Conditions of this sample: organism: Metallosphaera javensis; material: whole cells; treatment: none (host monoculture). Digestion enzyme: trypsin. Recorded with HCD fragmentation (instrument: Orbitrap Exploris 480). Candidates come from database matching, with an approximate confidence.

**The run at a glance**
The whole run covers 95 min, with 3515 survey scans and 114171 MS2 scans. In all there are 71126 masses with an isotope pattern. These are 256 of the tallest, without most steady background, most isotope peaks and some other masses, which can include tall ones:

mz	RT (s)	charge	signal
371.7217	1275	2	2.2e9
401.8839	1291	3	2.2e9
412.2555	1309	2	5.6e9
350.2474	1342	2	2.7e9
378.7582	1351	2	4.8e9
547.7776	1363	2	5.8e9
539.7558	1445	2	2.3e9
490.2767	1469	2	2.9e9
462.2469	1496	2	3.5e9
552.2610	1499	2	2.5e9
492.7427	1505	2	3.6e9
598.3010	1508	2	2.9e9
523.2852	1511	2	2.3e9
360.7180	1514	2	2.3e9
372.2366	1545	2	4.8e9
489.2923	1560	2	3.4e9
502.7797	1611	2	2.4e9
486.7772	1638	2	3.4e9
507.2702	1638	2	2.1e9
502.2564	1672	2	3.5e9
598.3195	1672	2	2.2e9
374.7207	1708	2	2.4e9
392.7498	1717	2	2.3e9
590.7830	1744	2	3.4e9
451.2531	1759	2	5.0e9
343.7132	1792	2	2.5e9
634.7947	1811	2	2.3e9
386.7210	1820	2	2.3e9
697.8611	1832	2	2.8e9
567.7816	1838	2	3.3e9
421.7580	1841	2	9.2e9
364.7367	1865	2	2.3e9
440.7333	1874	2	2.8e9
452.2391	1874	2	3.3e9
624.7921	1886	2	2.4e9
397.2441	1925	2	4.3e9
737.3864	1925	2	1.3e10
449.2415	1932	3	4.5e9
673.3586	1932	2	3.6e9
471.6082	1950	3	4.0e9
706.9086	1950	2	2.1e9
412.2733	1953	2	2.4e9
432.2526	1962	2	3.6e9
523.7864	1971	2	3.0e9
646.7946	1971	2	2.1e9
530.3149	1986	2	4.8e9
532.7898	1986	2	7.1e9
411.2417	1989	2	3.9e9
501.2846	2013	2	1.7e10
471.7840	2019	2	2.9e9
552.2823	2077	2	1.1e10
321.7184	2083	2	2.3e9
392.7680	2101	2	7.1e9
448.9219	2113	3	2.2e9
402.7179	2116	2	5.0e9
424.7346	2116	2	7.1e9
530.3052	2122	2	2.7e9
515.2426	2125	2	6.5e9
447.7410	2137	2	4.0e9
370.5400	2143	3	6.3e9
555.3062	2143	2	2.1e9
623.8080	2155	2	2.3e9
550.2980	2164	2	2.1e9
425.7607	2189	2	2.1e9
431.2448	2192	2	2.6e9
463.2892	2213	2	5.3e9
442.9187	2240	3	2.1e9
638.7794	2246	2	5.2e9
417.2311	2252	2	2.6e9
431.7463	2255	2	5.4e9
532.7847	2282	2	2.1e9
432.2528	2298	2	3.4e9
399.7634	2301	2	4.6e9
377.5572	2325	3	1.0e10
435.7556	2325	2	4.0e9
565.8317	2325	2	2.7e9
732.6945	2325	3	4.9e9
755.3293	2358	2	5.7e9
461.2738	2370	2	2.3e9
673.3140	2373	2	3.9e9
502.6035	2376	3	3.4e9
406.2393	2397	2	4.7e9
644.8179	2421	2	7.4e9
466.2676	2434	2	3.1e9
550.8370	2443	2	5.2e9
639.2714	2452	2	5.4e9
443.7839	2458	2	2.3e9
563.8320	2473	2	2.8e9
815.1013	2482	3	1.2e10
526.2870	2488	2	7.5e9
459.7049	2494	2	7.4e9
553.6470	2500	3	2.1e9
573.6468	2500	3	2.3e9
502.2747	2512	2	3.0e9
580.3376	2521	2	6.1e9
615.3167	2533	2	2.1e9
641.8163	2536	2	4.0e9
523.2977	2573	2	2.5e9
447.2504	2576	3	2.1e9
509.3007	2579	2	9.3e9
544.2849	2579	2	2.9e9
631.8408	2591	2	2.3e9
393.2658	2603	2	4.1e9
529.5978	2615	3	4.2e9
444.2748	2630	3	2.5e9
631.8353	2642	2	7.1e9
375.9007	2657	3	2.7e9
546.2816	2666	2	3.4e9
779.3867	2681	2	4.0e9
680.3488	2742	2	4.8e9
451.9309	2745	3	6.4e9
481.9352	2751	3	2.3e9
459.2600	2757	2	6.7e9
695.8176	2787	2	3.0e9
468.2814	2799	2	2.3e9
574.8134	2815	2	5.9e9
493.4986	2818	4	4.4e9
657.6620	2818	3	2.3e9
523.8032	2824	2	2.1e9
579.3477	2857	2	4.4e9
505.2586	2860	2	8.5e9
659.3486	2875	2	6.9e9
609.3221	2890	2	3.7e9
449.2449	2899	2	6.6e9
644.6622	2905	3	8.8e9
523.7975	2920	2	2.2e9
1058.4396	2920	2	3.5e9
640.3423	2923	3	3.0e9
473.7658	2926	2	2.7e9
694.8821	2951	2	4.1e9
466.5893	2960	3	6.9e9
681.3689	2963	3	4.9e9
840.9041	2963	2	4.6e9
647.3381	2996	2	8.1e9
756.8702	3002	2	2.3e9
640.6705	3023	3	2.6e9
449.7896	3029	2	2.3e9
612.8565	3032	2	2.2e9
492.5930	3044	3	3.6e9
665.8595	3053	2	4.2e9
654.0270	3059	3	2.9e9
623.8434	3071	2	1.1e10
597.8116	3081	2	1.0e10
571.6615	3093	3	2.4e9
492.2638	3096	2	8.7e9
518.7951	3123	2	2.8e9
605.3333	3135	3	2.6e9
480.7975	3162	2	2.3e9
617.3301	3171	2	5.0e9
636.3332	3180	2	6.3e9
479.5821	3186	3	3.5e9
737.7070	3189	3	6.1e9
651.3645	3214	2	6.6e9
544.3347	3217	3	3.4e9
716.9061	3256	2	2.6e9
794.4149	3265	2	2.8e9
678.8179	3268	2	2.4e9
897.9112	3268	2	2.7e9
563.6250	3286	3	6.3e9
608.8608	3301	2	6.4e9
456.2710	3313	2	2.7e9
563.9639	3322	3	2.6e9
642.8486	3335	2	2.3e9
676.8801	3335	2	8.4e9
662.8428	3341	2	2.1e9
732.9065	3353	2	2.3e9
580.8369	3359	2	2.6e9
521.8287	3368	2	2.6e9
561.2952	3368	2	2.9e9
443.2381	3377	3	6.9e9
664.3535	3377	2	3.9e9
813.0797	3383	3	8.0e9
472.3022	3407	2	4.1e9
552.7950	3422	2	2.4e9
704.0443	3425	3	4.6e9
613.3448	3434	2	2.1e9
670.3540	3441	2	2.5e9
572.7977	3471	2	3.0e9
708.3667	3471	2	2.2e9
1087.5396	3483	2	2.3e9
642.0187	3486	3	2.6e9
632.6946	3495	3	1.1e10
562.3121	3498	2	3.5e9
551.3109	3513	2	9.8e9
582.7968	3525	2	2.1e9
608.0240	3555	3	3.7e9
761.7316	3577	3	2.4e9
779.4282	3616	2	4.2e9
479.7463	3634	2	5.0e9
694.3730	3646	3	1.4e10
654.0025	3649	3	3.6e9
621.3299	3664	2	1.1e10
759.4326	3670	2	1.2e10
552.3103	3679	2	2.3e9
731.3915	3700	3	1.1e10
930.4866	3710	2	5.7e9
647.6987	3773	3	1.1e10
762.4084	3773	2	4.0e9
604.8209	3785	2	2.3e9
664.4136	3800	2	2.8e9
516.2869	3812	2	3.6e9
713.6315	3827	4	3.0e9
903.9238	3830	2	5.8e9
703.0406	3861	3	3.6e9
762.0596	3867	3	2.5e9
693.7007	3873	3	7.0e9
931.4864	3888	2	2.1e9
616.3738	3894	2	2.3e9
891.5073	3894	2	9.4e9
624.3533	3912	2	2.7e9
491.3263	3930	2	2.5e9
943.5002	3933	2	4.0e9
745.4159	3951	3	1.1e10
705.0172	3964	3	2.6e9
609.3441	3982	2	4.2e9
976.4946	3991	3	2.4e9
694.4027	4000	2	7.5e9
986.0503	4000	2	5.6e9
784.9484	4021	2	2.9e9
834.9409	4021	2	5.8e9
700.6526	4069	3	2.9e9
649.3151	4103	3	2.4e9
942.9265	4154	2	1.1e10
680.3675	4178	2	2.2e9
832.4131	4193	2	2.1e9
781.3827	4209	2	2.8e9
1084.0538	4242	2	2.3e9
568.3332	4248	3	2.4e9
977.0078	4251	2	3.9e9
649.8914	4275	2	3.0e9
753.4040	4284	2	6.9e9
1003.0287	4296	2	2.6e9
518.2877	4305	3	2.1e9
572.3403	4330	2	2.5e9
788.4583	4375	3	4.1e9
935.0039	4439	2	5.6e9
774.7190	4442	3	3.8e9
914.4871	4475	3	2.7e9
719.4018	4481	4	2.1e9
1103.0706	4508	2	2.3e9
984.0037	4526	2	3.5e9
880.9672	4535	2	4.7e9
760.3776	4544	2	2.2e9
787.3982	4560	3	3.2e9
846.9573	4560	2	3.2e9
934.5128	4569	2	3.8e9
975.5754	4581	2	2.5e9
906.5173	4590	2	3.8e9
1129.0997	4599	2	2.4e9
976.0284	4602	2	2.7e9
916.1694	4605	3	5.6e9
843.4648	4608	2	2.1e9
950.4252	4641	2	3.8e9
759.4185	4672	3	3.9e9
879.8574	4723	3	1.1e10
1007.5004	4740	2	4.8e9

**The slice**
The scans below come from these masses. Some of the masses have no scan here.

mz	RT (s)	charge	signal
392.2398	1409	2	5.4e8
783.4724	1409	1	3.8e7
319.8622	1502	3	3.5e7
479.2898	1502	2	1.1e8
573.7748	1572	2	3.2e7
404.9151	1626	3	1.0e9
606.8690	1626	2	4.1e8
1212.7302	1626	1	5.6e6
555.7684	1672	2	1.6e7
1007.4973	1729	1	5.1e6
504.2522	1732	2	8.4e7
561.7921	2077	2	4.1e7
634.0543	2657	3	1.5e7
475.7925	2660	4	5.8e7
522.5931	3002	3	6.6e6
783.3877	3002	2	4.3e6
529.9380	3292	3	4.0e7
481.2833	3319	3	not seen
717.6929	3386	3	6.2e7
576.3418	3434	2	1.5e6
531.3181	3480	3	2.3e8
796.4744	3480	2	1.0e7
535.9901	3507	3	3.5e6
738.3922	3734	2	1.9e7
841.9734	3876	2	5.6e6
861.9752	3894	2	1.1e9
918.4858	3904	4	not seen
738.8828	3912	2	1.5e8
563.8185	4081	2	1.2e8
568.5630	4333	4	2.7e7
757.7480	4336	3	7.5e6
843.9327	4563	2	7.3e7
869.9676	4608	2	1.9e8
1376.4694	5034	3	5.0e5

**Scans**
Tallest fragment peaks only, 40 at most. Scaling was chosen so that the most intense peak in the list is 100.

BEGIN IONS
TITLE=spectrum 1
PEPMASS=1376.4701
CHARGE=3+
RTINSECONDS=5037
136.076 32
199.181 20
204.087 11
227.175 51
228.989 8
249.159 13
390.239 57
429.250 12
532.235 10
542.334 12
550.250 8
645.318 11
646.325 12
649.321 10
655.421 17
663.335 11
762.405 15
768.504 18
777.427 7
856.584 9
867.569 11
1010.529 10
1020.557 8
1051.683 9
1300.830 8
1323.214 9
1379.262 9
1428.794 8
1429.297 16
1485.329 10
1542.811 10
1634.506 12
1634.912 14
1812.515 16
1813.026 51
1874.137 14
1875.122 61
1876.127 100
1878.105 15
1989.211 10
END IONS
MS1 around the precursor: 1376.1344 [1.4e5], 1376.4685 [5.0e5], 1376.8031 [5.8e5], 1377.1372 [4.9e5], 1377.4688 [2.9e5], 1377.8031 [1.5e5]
Peptide call: LIYIPFIALLLVIALFIGLSFRTSVSTSAQSAFTNLVK
ID confidence: 60%
Runners-up: other - 40%
What each peak is: 1323.214 is y25++ | 1429.297 is y27++ | 1813.026 is y34++ | 227.175 is b2 | 390.239 is b3 | 199.181 is a2 | 429.250 is int PFIA | 542.334 is int PFIAL | 655.421 is int PFIALL | 136.076 is imm(Y)

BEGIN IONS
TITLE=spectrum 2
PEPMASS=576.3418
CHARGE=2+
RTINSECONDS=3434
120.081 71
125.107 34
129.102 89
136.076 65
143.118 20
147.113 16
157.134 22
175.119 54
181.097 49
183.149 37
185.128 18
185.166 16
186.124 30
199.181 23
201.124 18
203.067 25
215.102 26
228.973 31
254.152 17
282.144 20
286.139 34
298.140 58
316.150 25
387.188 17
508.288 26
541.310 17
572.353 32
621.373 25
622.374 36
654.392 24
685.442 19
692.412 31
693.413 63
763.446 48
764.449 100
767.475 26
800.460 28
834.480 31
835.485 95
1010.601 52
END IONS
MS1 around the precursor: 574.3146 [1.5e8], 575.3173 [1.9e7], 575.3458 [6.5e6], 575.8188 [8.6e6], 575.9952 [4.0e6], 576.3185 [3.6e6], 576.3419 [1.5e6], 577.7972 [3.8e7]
Peptide call: VDAVIISIGHK
ID confidence: 90%
Runners-up: none in contention
What each peak is: 147.113 is y1 | 541.310 is y5 | 654.392 is y6 | 767.475 is y7 | 215.102 is b2 | 286.139 is b3 | 129.102 is y1-H2O

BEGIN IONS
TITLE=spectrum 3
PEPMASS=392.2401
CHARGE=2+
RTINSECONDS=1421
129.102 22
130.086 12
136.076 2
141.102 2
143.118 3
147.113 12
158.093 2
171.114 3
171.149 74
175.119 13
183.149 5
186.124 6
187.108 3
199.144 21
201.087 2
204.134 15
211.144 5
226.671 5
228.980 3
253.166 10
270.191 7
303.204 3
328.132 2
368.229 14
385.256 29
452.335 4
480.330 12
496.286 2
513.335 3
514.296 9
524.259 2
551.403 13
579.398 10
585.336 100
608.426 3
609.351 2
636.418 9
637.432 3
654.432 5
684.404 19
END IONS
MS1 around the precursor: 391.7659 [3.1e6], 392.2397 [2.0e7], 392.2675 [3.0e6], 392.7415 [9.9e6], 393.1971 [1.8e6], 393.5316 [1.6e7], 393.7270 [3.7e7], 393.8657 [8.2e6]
Peptide call: VVAEPLR
ID confidence: 99%
Runners-up: none in contention
What each peak is: 175.119 is y1 | 385.256 is y3 | 514.296 is y4 | 585.336 is y5 | 684.404 is y6 | 199.144 is b2 | 158.093 is y1-NH3 | 270.191 is y2-H2O | 368.229 is y3-NH3 | 496.286 is y4-H2O | 171.149 is a2 | 143.118 is int VA-CO | 171.114 is int VA | 183.149 is int PL-CO | 201.087 is int AE | 211.144 is int PL

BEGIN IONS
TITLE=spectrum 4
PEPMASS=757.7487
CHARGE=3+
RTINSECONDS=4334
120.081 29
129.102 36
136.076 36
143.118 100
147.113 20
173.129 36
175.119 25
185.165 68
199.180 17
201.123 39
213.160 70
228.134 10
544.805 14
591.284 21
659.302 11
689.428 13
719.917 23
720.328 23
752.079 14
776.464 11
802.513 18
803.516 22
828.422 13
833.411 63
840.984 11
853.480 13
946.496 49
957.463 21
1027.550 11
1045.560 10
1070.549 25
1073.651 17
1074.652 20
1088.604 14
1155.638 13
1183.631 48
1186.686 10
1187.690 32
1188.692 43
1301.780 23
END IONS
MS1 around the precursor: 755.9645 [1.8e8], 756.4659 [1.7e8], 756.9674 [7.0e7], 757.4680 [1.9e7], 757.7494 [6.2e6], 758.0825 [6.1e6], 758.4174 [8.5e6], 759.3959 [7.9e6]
Peptide call: TVEQVRDEILK(+14.02)ILESSQNR
ID confidence: 90%
Runners-up: none in contention
What each peak is: 175.119 is y1 | 591.284 is y5 | 720.328 is y6 | 833.411 is y7 | 946.496 is y8 | 1088.604 is y9 | 544.805 is y9++ | 201.123 is b2 | 828.422 is b7 | 957.463 is b8 | 1070.549 is b9 | 1183.631 is b10 | 719.917 is b12++ | 776.464 is b13++ | 840.984 is b14++ | 1027.550 is y17-NH3++ | 173.129 is a2 | 1155.638 is a10 | 752.079 is p-NH3+++ | 228.134 is int QV

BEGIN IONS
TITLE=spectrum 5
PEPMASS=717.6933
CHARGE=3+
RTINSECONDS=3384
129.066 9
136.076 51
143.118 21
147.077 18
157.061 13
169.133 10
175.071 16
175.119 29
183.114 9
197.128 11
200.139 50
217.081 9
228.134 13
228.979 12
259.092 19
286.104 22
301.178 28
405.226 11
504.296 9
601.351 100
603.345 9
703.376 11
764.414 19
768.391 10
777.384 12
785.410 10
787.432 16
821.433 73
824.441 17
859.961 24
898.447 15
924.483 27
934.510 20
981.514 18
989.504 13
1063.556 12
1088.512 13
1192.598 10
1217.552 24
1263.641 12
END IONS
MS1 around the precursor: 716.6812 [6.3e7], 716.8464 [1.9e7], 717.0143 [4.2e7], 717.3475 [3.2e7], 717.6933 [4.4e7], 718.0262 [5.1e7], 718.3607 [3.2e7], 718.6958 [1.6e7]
Peptide call: SSEEALEK(+14.02)AEEIGYPVMVR
ID confidence: 85%
Runners-up: other - 15%
What each peak is: 175.119 is y1 | 405.226 is y3 | 504.296 is y4 | 601.351 is y5 | 301.178 is y5++ | 764.414 is y6 | 821.433 is y7 | 934.510 is y8 | 1063.556 is y9 | 1192.598 is y10 | 1263.641 is y11 | 703.376 is y12++ | 824.441 is y14++ | 859.961 is y15++ | 924.483 is y16++ | 175.071 is b2 | 1088.512 is b10 | 1217.552 is b11 | 157.061 is b2-H2O | 286.104 is b3-H2O | 147.077 is a2 | 169.133 is int PV-CO | 197.128 is int PV | 217.081 is int SE | 259.092 is int EE | 136.076 is imm(Y)

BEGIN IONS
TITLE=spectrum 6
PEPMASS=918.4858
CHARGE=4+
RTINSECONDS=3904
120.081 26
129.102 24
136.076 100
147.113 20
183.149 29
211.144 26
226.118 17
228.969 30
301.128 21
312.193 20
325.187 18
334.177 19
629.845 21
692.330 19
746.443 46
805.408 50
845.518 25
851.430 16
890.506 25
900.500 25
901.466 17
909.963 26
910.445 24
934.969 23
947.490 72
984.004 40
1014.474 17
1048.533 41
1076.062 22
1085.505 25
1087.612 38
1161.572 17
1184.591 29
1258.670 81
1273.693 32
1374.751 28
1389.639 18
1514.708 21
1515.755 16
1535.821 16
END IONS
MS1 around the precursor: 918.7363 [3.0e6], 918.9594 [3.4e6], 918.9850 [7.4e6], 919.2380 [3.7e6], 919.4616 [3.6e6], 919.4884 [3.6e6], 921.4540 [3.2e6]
Peptide call: AMVGNHAVAYAVMQAKPQVLAVYPITPQTTMLEK
ID confidence: 90%
Runners-up: none in contention
What each peak is: 147.113 is y1 | 947.490 is y8 | 1048.533 is y9 | 1258.670 is y11 | 629.845 is y11++ | 851.430 is b9 | 1014.474 is b10 | 1085.505 is b11 | 1184.591 is b12 | 1514.708 is b15 | 984.004 is b19++ | 1076.062 is b21++ | 129.102 is y1-H2O | 183.149 is int PI-CO | 211.144 is int PI | 226.118 is int PQ | 312.193 is int PIT | 325.187 is int PQV | 334.177 is int VAY | 136.076 is imm(Y)

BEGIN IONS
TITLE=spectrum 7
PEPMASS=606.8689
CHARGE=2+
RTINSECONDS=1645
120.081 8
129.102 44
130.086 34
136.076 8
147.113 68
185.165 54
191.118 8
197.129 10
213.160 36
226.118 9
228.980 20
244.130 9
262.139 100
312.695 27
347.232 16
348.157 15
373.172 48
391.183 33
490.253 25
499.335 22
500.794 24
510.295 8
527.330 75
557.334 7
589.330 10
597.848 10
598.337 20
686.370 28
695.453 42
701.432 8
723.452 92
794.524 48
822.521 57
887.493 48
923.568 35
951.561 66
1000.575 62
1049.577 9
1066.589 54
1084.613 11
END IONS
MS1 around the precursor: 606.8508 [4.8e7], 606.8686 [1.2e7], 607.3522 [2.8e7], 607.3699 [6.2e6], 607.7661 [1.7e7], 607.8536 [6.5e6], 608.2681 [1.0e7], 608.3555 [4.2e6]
Peptide call: VIIGETRPLSK
ID confidence: 99%
Runners-up: none in contention
What each peak is: 147.113 is y1 | 347.232 is y3 | 701.432 is y6 | 887.493 is y8 | 1000.575 is y9 | 500.794 is y9++ | 557.334 is y10++ | 213.160 is b2 | 129.102 is y1-H2O | 130.086 is y1-NH3 | 185.165 is a2

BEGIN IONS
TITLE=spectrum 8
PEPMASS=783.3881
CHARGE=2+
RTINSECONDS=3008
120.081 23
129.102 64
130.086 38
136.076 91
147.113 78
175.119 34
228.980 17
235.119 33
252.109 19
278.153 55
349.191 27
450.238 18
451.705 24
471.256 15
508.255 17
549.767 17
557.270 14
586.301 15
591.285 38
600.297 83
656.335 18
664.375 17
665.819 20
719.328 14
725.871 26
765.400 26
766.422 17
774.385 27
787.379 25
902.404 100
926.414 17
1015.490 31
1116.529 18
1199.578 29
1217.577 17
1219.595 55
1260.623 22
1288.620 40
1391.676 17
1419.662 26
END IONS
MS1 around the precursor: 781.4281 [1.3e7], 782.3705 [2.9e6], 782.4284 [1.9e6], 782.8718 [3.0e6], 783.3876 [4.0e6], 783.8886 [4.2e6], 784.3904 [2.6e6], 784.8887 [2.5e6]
Peptide call: DRGVEVMDLTTAMK
ID confidence: 99%
Runners-up: none in contention
What each peak is: 147.113 is y1 | 278.153 is y2 | 349.191 is y3 | 450.238 is y4 | 664.375 is y6 | 725.871 is y13++ | 557.270 is b5 | 656.335 is b6 | 787.379 is b7 | 902.404 is b8 | 451.705 is b8++ | 1015.490 is b9 | 508.255 is b9++ | 1116.529 is b10 | 1217.577 is b11 | 1288.620 is b12 | 1419.662 is b13 | 129.102 is y1-H2O | 130.086 is y1-NH3 | 1219.595 is y11-H2O | 549.767 is b10-H2O++ | 1199.578 is b11-H2O | 600.297 is b11-H2O++ | 1260.623 is a12 | 774.385 is p-H2O++

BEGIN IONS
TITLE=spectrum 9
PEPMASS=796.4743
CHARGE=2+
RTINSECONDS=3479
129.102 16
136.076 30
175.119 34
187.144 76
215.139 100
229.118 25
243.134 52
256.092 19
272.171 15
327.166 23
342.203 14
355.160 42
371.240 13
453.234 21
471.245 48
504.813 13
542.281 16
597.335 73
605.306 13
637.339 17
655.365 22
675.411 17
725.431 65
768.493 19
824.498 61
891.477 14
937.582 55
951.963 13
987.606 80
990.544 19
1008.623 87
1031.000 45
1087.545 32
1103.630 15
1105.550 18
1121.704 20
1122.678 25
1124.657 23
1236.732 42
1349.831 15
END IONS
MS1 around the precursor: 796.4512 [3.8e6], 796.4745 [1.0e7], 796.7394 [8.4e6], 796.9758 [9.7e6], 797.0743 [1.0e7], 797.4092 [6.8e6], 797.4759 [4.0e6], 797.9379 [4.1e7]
Peptide call: EIIDIALVKPEVPR
ID confidence: 99%
Runners-up: none in contention
What each peak is: 175.119 is y1 | 272.171 is y2 | 371.240 is y3 | 597.335 is y5 | 725.431 is y6 | 824.498 is y7 | 937.582 is y8 | 1008.623 is y9 | 504.813 is y9++ | 1121.704 is y10 | 1236.732 is y11 | 675.411 is y12++ | 243.134 is b2 | 471.245 is b4 | 655.365 is b6 | 453.234 is b4-H2O | 215.139 is a2 | 229.118 is int ID | 342.203 is int IID

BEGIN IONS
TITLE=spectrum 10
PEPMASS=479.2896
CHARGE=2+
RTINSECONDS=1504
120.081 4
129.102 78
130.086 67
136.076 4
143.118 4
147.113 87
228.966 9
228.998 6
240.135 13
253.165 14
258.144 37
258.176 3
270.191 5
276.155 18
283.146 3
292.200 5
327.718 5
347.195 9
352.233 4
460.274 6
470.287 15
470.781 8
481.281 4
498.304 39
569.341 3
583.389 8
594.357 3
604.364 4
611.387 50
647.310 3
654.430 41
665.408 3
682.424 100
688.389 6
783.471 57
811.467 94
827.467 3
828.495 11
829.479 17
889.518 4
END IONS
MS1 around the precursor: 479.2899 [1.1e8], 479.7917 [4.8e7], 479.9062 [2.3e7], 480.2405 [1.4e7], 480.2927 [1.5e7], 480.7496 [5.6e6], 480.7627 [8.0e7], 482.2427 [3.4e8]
Peptide call: KLANAIAEK
ID confidence: 99%
Runners-up: none in contention
What each peak is: 147.113 is y1 | 276.155 is y2 | 347.195 is y3 | 460.274 is y4 | 829.479 is y8 | 498.304 is b5 | 611.387 is b6 | 682.424 is b7 | 811.467 is b8 | 129.102 is y1-H2O | 130.086 is y1-NH3 | 258.144 is y2-H2O | 481.281 is b5-NH3 | 594.357 is b6-NH3 | 583.389 is a6 | 654.430 is a7 | 783.471 is a8 | 470.287 is p-H2O++ | 470.781 is p-NH3++

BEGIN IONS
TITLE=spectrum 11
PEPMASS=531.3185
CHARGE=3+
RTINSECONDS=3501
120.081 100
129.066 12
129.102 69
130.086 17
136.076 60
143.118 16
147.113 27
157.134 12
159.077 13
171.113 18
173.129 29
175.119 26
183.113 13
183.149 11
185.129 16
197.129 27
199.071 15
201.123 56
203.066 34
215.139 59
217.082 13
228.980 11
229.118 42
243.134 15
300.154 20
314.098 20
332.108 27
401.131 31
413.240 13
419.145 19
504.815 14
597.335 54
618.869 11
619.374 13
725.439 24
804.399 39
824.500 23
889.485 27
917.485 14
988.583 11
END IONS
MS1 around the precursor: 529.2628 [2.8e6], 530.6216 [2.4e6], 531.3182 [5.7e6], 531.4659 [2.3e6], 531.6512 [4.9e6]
The same neutral mass as scan 9, at another charge and at about the same time. Shared peaks include scan 9's b2, y1, y5, y7 and y9++.
Peptide call: EIIDIALVKPEVPR
ID confidence: 99%
Runners-up: none in contention
What each peak is: 175.119 is y1 | 597.335 is y5 | 824.500 is y7 | 504.815 is y9++ | 618.869 is y11++ | 243.134 is b2 | 215.139 is a2 | 300.154 is int DIA | 413.240 is int IDIA | 619.374 is y11++ iso1

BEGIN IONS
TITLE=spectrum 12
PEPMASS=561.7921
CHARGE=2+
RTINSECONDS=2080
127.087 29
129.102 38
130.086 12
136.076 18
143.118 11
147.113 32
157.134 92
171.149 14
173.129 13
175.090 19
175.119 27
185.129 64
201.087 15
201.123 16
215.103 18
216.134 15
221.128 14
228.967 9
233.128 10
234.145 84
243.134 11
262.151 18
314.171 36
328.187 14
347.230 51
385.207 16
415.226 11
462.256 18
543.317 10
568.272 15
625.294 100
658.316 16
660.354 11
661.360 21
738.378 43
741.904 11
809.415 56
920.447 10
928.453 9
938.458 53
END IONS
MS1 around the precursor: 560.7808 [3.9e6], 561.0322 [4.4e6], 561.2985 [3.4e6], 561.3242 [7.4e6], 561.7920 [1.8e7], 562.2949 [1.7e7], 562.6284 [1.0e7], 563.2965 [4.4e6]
Peptide call: ALEAIGYTER
ID confidence: 99%
Runners-up: none in contention
What each peak is: 175.119 is y1 | 568.272 is y4 | 625.294 is y5 | 738.378 is y6 | 809.415 is y7 | 938.458 is y8 | 185.129 is b2 | 314.171 is b3 | 385.207 is b4 | 920.447 is y8-H2O | 157.134 is a2 | 201.087 is int EA | 243.134 is int LE | 136.076 is imm(Y)

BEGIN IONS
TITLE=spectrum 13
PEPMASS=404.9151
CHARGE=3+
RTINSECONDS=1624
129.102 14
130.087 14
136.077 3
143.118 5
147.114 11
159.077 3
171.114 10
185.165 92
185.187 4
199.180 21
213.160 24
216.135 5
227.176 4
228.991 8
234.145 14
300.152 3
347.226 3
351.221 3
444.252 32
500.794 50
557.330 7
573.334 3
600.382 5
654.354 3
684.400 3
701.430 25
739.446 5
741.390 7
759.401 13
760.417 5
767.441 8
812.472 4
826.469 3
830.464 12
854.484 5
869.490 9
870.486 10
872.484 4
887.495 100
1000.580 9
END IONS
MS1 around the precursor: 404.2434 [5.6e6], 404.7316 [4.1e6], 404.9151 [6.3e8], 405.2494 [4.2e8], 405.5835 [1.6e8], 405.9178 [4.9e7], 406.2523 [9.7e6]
Same neutral mass as scan 7, at another charge and at about the same time. Recurring here: that scan's b2, y1, y3, y6, y8, y9, y9++ and y10++.
Peptide call: VIIGETRPLSK
ID confidence: 99%
Runners-up: none in contention
What each peak is: 147.114 is y1 | 234.145 is y2 | 347.226 is y3 | 600.382 is y5 | 701.430 is y6 | 351.221 is y6++ | 830.464 is y7 | 887.495 is y8 | 444.252 is y8++ | 1000.580 is y9 | 500.794 is y9++ | 557.330 is y10++ | 213.160 is b2 | 129.102 is y1-H2O | 130.087 is y1-NH3 | 216.135 is y2-H2O | 684.400 is y6-NH3 | 812.472 is y7-H2O | 869.490 is y8-H2O | 185.165 is a2 | 143.118 is int IG-CO | 171.114 is int IG | 199.180 is int II-CO | 227.176 is int II | 870.486 is y8-H2O iso1

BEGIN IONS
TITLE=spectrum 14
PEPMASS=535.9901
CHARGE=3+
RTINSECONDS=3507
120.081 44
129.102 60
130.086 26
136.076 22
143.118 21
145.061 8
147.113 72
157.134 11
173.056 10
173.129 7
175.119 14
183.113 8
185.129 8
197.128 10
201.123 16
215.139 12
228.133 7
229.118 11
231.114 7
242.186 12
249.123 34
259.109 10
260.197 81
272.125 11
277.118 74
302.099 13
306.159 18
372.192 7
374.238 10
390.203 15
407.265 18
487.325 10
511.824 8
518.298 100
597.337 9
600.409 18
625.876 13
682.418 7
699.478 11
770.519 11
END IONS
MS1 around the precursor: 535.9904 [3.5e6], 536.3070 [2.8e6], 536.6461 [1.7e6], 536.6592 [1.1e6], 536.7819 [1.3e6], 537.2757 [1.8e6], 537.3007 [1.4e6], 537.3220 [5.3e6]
Peptide call: EIIDIALVK(+14.02)PEVPR
ID confidence: 35%
Runners-up: other - 65%
What each peak is: 175.119 is y1 | 597.337 is y5 | 511.824 is y9++ | 625.876 is y11++ | 682.418 is y12++ | 215.139 is a2

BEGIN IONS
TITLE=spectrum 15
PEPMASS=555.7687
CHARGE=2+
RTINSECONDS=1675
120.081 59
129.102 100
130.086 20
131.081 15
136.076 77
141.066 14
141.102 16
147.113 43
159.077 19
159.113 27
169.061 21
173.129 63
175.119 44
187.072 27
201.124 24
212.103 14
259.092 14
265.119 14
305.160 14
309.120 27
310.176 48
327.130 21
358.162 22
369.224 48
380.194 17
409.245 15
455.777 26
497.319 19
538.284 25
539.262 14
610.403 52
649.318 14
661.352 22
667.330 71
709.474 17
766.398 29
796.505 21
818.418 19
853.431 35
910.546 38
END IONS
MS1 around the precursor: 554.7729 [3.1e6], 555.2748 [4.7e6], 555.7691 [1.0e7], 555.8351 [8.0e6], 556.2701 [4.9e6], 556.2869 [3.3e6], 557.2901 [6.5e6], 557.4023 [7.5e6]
Peptide call: EGASVEEVYK
ID confidence: 99%
Runners-up: none in contention
What each peak is: 147.113 is y1 | 310.176 is y2 | 409.245 is y3 | 538.284 is y4 | 667.330 is y5 | 766.398 is y6 | 853.431 is y7 | 187.072 is b2 | 129.102 is y1-H2O | 130.086 is y1-NH3 | 649.318 is y5-H2O | 169.061 is b2-H2O | 327.130 is b4-H2O | 159.077 is a2 | 358.162 is int VEE | 136.076 is imm(Y)

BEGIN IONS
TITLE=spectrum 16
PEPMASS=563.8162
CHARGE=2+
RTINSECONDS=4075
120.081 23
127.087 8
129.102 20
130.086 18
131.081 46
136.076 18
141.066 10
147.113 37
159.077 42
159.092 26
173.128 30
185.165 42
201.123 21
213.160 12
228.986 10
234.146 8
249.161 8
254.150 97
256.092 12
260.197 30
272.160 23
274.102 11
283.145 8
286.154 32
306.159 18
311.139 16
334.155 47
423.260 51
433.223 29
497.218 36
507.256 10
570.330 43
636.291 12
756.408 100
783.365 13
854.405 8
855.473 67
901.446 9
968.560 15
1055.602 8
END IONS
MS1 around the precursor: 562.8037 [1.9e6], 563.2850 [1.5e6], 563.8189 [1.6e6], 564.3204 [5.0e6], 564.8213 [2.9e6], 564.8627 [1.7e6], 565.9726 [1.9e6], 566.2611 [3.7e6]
Peptide call: ASLVWFYLK
ID confidence: 99%
Runners-up: none in contention
What each peak is: 147.113 is y1 | 260.197 is y2 | 423.260 is y3 | 570.330 is y4 | 756.408 is y5 | 855.473 is y6 | 968.560 is y7 | 1055.602 is y8 | 159.077 is b2 | 272.160 is b3 | 129.102 is y1-H2O | 130.086 is y1-NH3 | 141.066 is b2-H2O | 254.150 is b3-H2O | 131.081 is a2 | 173.128 is int SL-CO | 185.165 is int LV-CO | 201.123 is int SL | 213.160 is int LV | 283.145 is int FY-CO | 286.154 is int VW | 306.159 is int WF-CO | 311.139 is int FY | 334.155 is int WF | 433.223 is int VWF | 497.218 is int WFY | 120.081 is imm(F) | 136.076 is imm(Y) | 159.092 is imm(W)

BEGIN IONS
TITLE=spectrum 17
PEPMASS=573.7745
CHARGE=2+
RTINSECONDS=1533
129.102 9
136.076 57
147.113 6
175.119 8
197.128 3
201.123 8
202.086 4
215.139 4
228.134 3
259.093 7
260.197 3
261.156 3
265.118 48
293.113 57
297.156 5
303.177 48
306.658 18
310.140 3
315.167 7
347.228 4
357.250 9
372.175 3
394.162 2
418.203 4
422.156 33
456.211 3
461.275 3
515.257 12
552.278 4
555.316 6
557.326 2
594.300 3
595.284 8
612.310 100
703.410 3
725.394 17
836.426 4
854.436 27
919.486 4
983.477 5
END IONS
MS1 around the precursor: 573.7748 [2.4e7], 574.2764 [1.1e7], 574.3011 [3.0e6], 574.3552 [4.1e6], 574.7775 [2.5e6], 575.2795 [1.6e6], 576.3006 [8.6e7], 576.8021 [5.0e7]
Peptide call: unidentified

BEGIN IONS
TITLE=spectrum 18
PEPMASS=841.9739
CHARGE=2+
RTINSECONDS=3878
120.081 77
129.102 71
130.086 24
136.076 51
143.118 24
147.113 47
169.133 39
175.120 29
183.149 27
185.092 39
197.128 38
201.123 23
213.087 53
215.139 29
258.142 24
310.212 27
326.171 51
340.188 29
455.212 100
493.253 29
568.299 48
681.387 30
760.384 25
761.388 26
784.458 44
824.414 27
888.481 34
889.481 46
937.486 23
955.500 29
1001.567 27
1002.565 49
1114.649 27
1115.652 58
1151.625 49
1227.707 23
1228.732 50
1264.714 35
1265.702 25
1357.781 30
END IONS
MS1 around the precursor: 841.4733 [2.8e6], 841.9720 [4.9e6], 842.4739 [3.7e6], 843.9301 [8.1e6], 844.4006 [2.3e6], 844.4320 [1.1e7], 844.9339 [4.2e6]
Peptide call: DLPELEK(+14.02)ELARLSR
ID confidence: 20%
Runners-up: DLPELE(+14.02)KELARLSR - 5%; DLPELEKE(+14.02)LARLSR - 5%; other - 70%
What each peak is (first sequence): 175.120 is y1 | 1115.652 is y9 | 1228.732 is y10 | 1357.781 is y11 | 784.458 is y13++ | 326.171 is b3 | 455.212 is b4 | 568.299 is b5 | 201.123 is a2 | 340.188 is int LPE

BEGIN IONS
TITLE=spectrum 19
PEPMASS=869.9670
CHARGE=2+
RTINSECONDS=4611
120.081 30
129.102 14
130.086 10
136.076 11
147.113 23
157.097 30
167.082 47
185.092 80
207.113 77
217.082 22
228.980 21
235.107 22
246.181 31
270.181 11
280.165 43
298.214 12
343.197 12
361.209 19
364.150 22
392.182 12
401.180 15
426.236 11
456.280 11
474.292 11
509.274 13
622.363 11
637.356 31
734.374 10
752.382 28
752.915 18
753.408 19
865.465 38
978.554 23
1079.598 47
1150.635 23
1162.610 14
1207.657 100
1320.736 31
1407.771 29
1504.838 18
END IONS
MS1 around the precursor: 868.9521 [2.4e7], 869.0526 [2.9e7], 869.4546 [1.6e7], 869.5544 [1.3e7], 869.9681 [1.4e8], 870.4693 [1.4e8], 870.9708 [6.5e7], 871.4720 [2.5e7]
Peptide call: SFPSIGATIIDYLDVK
ID confidence: 99%
Runners-up: none in contention
What each peak is: 147.113 is y1 | 246.181 is y2 | 361.209 is y3 | 474.292 is y4 | 637.356 is y5 | 752.382 is y6 | 865.465 is y7 | 978.554 is y8 | 1079.598 is y9 | 1150.635 is y10 | 1207.657 is y11 | 1320.736 is y12 | 1407.771 is y13 | 1504.838 is y14 | 752.915 is y14++ | 235.107 is b2 | 129.102 is y1-H2O | 130.086 is y1-NH3 | 343.197 is y3-H2O | 456.280 is y4-H2O | 734.374 is y6-H2O | 401.180 is b4-H2O | 207.113 is a2 | 157.097 is int PS-CO | 167.082 is int PS-H2O | 185.092 is int PS | 392.182 is int IDY | 426.236 is int PSIGA | 120.081 is imm(F) | 136.076 is imm(Y)

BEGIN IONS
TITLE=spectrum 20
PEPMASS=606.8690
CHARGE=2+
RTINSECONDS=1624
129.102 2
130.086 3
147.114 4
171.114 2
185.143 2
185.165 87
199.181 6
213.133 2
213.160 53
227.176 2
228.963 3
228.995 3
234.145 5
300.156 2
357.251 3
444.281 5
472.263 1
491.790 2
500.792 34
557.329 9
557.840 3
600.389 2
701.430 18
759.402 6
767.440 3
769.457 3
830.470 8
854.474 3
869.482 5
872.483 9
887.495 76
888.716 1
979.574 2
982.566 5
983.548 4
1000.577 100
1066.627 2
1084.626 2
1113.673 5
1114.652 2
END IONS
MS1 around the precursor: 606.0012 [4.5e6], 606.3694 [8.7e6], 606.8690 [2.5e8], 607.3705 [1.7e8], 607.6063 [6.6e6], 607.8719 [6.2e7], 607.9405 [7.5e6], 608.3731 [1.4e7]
Same neutral mass as scan 13, at another charge and at about the same time. Shared peaks include scan 13's y2, y5, y6, y7, y8, y9, y9++ and y10++.
Peptide call: VIIGETRPLSK
ID confidence: 99%
Runners-up: none in contention
What each peak is: 147.114 is y1 | 234.145 is y2 | 444.281 is y4 | 600.389 is y5 | 701.430 is y6 | 830.470 is y7 | 887.495 is y8 | 1000.577 is y9 | 500.792 is y9++ | 1113.673 is y10 | 557.329 is y10++ | 213.160 is b2 | 769.457 is b7 | 1066.627 is b10 | 129.102 is y1-H2O | 130.086 is y1-NH3 | 869.482 is y8-H2O | 982.566 is y9-H2O | 983.548 is y9-NH3 | 491.790 is y9-H2O++ | 185.165 is a2 | 171.114 is int IG | 199.181 is int II-CO | 227.176 is int II | 300.156 is int IGE

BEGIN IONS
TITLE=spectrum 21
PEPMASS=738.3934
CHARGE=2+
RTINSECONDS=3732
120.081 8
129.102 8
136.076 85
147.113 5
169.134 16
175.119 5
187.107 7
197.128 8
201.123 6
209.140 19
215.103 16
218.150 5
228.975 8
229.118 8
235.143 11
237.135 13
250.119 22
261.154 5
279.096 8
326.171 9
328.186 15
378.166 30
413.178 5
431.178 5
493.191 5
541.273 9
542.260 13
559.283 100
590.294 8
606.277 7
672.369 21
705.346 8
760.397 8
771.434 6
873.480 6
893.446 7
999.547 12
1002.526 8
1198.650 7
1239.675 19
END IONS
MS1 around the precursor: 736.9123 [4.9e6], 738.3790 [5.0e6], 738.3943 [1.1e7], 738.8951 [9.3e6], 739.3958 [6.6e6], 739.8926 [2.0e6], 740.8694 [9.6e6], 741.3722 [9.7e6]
Peptide call: VDYVDLVIPSNNK
ID confidence: 99%
Runners-up: none in contention
What each peak is: 147.113 is y1 | 261.154 is y2 | 559.283 is y5 | 672.369 is y6 | 771.434 is y7 | 999.547 is y9 | 215.103 is b2 | 378.166 is b3 | 705.346 is b6 | 129.102 is y1-H2O | 541.273 is y5-H2O | 542.260 is y5-NH3 | 187.107 is a2 | 201.123 is int DL-CO | 229.118 is int DL | 279.096 is int DY | 328.186 is int VDL | 413.178 is int PSNN | 493.191 is int DYVD | 136.076 is imm(Y)

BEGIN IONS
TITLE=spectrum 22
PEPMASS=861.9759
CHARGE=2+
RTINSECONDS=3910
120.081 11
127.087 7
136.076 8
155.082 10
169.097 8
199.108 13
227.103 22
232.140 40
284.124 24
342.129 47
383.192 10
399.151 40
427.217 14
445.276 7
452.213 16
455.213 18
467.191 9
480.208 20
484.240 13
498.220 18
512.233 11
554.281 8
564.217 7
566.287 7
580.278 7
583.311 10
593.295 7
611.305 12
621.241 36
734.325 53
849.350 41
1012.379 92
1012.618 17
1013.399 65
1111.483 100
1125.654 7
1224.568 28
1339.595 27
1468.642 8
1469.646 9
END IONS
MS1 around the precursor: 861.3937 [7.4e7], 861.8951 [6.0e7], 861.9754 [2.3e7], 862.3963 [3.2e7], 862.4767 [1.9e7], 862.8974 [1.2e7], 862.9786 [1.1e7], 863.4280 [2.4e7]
Peptide call: ISFSYIPSGNIVGIQK
ID confidence: 60%
Runners-up: other - 40%
What each peak is: 445.276 is y4 | 1125.654 is y11 | 580.278 is b5-H2O | 120.081 is imm(F) | 136.076 is imm(Y)
Likely co-fragmented peptide: VGPEDIVYDLGC(+57.02)GDGR (2+, m/z 861.39): 232.140 is y2 | 383.192 is b4 | 498.220 is b5 | 564.217 is y5 | 611.305 is b6 | 621.241 is y6 | 734.325 is y7 | 849.350 is y8 | 1111.483 is y10 | 1224.568 is y11 | 1339.595 is y12 | 1468.642 is y13

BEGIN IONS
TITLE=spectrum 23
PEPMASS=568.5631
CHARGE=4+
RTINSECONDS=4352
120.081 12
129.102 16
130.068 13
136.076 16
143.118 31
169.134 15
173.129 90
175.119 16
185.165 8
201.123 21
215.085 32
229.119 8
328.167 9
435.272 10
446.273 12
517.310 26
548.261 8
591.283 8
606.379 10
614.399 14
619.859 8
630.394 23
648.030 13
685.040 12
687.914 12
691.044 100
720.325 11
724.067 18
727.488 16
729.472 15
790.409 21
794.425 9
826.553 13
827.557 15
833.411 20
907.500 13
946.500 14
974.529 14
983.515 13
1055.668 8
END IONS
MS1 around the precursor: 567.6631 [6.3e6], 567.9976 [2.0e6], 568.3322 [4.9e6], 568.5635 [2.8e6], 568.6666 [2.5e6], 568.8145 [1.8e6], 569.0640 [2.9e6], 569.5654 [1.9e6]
Peptide call: TVEQVRDEILK(+14.02)ILESSQNR
ID confidence: 35%
Runners-up: TVEQVRD(+14.02)EILKILESSQNR - 20%; TVEQVRDE(+14.02)ILKILESSQNR - 10%; TVEQVR(+14.02)DEILKILESSQNR - 10%; other - 25%
What each peak is (first sequence): 175.119 is y1 | 591.283 is y5 | 720.325 is y6 | 833.411 is y7 | 946.500 is y8 | 648.030 is y16+++ | 691.044 is y17+++ | 724.067 is y18+++ | 201.123 is b2 | 173.129 is a2 | 229.119 is int VE

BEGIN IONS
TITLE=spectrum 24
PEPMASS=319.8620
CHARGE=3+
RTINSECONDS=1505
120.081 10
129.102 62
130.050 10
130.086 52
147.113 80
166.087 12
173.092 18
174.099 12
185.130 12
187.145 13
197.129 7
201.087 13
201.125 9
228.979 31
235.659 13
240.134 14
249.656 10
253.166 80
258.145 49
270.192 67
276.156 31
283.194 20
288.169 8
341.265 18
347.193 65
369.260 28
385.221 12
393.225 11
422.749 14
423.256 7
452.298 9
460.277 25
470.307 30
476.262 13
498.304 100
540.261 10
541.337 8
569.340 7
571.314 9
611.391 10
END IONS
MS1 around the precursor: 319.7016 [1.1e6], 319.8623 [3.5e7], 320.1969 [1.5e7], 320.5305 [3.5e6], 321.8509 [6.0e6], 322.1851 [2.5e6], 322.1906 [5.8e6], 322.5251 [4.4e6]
The same neutral mass as scan 10, in a different charge state and at about the same time. Recurring here: that scan's b5, b6, y1, y2, y3 and y4.
Peptide call: KLANAIAEK
ID confidence: 95%
Runners-up: none in contention
What each peak is: 147.113 is y1 | 276.156 is y2 | 347.193 is y3 | 174.099 is y3++ | 460.277 is y4 | 498.304 is b5 | 249.656 is b5++ | 611.391 is b6 | 129.102 is y1-H2O | 130.086 is y1-NH3 | 258.145 is y2-H2O | 470.307 is a5 | 173.092 is int AE-CO | 185.130 is int LA | 201.087 is int AE

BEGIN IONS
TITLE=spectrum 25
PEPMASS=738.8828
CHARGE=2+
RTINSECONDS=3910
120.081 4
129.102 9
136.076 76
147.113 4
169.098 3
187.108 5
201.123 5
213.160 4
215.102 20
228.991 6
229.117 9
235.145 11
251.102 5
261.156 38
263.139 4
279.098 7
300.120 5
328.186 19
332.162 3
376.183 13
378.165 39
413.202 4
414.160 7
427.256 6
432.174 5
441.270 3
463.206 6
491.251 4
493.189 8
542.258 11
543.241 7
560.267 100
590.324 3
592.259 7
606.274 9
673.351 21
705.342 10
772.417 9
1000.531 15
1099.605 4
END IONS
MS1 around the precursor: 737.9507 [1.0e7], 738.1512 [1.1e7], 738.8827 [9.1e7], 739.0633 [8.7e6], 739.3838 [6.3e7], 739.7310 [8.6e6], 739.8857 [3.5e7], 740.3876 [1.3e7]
Relative to scan 21, the neutral mass is about 0.98 Da heavier. The peaks in common include scan 21's b2, b3, b6, y1 and y2. Shifted by that mass: that scan's y5 to 560.267, y6 to 673.351, y7 to 772.417, y9 to 1000.531.
Peptide call: VDYVDLVIPSN(+0.98)NK
ID confidence: 95%
Runners-up: VDYVDLVIPSNN(+0.98)K - 5%
What each peak is (first sequence): 147.113 is y1 | 261.156 is y2 | 376.183 is y3 | 560.267 is y5 | 673.351 is y6 | 772.417 is y7 | 1000.531 is y9 | 1099.605 is y10 | 215.102 is b2 | 378.165 is b3 | 592.259 is b5 | 705.342 is b6 | 129.102 is y1-H2O | 542.258 is y5-H2O | 543.241 is y5-NH3 | 187.108 is a2 | 201.123 is int DL-CO | 213.160 is int LV | 229.117 is int DL | 235.145 is int YV-CO | 251.102 is int DY-CO | 263.139 is int YV | 279.098 is int DY | 300.120 is int PSN(+0.98) | 328.186 is int VDL | 413.202 is int IPSN(+0.98) | 414.160 is int PSN(+0.98)N | 427.256 is int VDLV | 441.270 is int DLVI | 491.251 is int YVDL | 493.189 is int DYVD | 136.076 is imm(Y)

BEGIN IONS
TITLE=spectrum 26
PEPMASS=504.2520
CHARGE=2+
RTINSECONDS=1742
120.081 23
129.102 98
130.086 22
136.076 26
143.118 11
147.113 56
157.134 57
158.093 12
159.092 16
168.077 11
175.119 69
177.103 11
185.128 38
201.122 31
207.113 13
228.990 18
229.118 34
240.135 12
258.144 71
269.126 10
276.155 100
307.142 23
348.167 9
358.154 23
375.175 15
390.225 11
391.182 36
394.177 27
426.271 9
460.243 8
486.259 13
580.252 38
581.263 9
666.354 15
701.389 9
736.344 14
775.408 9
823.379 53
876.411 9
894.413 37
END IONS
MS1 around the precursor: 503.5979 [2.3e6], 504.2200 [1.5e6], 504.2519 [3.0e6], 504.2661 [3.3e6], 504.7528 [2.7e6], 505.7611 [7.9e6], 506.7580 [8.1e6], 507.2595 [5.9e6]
Peptide call: IASGVWSC(+57.02)K
ID confidence: 99%
Runners-up: none in contention
What each peak is: 147.113 is y1 | 307.142 is y2 | 394.177 is y3 | 580.252 is y4 | 736.344 is y6 | 823.379 is y7 | 894.413 is y8 | 185.128 is b2 | 129.102 is y1-H2O | 130.086 is y1-NH3 | 876.411 is y8-H2O | 157.134 is a2 | 159.092 is imm(W)

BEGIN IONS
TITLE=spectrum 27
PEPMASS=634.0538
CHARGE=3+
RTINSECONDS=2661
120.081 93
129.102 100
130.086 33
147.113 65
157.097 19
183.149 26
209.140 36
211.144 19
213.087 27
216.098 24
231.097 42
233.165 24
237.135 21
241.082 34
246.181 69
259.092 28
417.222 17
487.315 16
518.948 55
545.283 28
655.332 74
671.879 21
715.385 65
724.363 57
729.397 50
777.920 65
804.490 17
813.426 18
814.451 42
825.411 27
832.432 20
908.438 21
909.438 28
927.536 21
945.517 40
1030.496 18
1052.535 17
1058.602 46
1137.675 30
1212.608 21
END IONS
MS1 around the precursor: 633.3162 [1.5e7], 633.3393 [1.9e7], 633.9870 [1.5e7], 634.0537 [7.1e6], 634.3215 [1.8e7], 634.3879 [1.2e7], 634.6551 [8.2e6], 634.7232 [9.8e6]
Peptide call: KVIAIHTPLLVGLQGGQR
ID confidence: 90%
Runners-up: none in contention
What each peak is: 417.222 is y4 | 545.283 is y5 | 715.385 is y7 | 814.451 is y8 | 927.536 is y9 | 1137.675 is y11 | 487.315 is b9++ | 211.144 is b2-NH3

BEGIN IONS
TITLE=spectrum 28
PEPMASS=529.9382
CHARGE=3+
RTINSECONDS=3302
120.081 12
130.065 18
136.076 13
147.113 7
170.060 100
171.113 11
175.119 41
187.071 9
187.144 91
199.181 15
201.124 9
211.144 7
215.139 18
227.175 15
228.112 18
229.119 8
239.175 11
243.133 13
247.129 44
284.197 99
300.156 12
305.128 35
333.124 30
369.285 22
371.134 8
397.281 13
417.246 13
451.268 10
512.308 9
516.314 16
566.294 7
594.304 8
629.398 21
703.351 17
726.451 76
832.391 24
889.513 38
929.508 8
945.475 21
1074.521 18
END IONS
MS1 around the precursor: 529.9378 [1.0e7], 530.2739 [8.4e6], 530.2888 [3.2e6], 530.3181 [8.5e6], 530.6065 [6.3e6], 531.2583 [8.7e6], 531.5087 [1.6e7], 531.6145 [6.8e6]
Peptide call: TLDALEIEHDIYR
ID confidence: 99%
Runners-up: none in contention
What each peak is: 175.119 is y1 | 451.268 is y3 | 566.294 is y4 | 703.351 is y5 | 832.391 is y6 | 945.475 is y7 | 1074.521 is y8 | 594.304 is y9++ | 215.139 is b2 | 187.144 is a2 | 300.156 is int LDA | 136.076 is imm(Y)

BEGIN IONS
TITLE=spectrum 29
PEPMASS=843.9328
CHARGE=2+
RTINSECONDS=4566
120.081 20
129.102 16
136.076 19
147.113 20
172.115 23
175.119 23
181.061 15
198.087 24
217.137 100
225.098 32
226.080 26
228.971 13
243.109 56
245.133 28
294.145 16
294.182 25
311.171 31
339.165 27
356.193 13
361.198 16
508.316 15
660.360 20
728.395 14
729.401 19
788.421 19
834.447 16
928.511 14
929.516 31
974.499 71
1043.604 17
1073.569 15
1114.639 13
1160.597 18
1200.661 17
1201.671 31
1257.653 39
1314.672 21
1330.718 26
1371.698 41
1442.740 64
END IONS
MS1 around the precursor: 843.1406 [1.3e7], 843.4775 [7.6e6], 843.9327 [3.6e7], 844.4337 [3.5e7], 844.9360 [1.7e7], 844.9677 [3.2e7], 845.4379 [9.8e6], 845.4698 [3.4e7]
Peptide call: MIAGGPSVWQWLWR
ID confidence: 99%
Runners-up: none in contention
What each peak is: 175.119 is y1 | 361.198 is y2 | 660.360 is y4 | 788.421 is y5 | 974.499 is y6 | 1073.569 is y7 | 1160.597 is y8 | 1257.653 is y9 | 1314.672 is y10 | 1371.698 is y11 | 1442.740 is y12 | 245.133 is b2 | 217.137 is a2

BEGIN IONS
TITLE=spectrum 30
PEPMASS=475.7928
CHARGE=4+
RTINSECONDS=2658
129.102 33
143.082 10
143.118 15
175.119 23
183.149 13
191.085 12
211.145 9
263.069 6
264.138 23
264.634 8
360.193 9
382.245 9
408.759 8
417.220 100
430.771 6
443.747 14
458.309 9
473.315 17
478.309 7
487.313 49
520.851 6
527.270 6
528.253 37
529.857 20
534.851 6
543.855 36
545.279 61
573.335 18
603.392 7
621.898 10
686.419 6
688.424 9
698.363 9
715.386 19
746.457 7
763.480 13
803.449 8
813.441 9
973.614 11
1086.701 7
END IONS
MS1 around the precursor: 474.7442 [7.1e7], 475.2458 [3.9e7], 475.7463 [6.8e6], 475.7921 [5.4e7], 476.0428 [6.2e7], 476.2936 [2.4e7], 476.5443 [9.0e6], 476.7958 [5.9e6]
Same neutral mass as scan 27, at another charge and at about the same time. Recurring here: scan 27's b9++, y4, y5 and y7.
Peptide call: KVIAIHTPLLVGLQGGQR
ID confidence: 99%
Runners-up: none in contention
What each peak is: 175.119 is y1 | 417.220 is y4 | 545.279 is y5 | 715.386 is y7 | 763.480 is b7 | 382.245 is b7++ | 430.771 is b8++ | 973.614 is b9 | 487.313 is b9++ | 1086.701 is b10 | 543.855 is b10++ | 621.898 is b12++ | 528.253 is y5-NH3 | 698.363 is y7-NH3 | 211.145 is b2-NH3 | 746.457 is b7-NH3 | 478.309 is b9-H2O++ | 534.851 is b10-H2O++

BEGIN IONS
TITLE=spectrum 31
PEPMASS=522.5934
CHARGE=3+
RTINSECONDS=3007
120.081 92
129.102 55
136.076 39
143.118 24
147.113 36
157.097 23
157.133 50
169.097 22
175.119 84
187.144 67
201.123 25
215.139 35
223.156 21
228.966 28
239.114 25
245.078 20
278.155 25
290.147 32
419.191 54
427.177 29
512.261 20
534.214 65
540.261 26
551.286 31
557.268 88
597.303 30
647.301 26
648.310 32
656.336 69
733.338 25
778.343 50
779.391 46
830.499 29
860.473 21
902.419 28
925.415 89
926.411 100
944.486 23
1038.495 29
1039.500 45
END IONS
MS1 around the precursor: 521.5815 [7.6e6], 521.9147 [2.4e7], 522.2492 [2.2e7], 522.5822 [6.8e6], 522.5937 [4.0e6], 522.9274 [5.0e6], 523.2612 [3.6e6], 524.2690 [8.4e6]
Same neutral mass as scan 8, in a different charge state and at about the same time. Recurring here: that scan's b5, b6, b8, y1 and y2.
Peptide call: DRGVEVMDLTTAMK
ID confidence: 99%
Runners-up: none in contention
What each peak is: 147.113 is y1 | 278.155 is y2 | 551.286 is y5 | 779.391 is y7 | 557.268 is b5 | 656.336 is b6 | 902.419 is b8 | 129.102 is y1-H2O

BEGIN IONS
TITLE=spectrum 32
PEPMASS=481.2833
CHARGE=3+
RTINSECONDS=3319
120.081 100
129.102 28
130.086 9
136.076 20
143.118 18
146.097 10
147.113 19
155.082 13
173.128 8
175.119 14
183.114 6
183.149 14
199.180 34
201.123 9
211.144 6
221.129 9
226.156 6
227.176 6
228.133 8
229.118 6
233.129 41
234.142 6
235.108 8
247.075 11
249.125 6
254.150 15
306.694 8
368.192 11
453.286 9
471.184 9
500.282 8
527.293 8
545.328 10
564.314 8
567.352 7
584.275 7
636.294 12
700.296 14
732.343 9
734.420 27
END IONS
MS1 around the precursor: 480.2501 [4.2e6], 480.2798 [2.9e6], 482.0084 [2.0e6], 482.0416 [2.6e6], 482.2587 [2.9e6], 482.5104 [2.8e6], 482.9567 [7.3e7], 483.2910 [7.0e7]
Peptide call: ALRDALGTVADVIK
ID confidence: 60%
Runners-up: other - 40%
What each peak is: 147.113 is y1 | 545.328 is y5 | 527.293 is b5 | 129.102 is y1-H2O | 130.086 is y1-NH3

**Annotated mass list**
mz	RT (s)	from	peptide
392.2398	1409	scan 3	VVAEPLR
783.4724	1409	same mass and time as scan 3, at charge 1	VVAEPLR
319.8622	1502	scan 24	KLANAIAEK
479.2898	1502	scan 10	KLANAIAEK
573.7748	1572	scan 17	unknown
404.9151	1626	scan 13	VIIGETRPLSK
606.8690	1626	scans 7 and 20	VIIGETRPLSK
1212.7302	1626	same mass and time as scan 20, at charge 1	VIIGETRPLSK
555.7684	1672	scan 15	EGASVEEVYK
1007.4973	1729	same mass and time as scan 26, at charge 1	IASGVWSC(+57.02)K
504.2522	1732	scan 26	IASGVWSC(+57.02)K
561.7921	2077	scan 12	ALEAIGYTER
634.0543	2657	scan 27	KVIAIHTPLLVGLQGGQR
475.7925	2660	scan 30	KVIAIHTPLLVGLQGGQR
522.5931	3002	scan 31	DRGVEVMDLTTAMK
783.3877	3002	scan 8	DRGVEVMDLTTAMK
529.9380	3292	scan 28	TLDALEIEHDIYR
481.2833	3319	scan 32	ALRDALGTVADVIK (uncertain)
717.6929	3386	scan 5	SSEEALEK(+14.02)AEEIGYPVMVR
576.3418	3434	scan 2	VDAVIISIGHK
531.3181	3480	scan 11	EIIDIALVKPEVPR
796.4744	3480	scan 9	EIIDIALVKPEVPR
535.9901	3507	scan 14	EIIDIALVK(+14.02)PEVPR (only a guess)
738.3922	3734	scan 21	VDYVDLVIPSNNK
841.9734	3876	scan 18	DLPELEK(+14.02)ELARLSR (only a guess)
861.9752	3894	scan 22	ISFSYIPSGNIVGIQK (uncertain)
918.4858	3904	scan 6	AMVGNHAVAYAVMQAKPQVLAVYPITPQTTMLEK
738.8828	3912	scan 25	VDYVDLVIPSN(+0.98)NK (site uncertain)
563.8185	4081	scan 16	ASLVWFYLK
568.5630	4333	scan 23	TVEQVRDEILK(+14.02)ILESSQNR (only a guess)
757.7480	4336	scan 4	TVEQVRDEILK(+14.02)ILESSQNR
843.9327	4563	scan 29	MIAGGPSVWQWLWR
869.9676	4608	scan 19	SFPSIGATIIDYLDVK
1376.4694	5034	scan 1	LIYIPFIALLLVIALFIGLSFRTSVSTSAQSAFTNLVK (uncertain)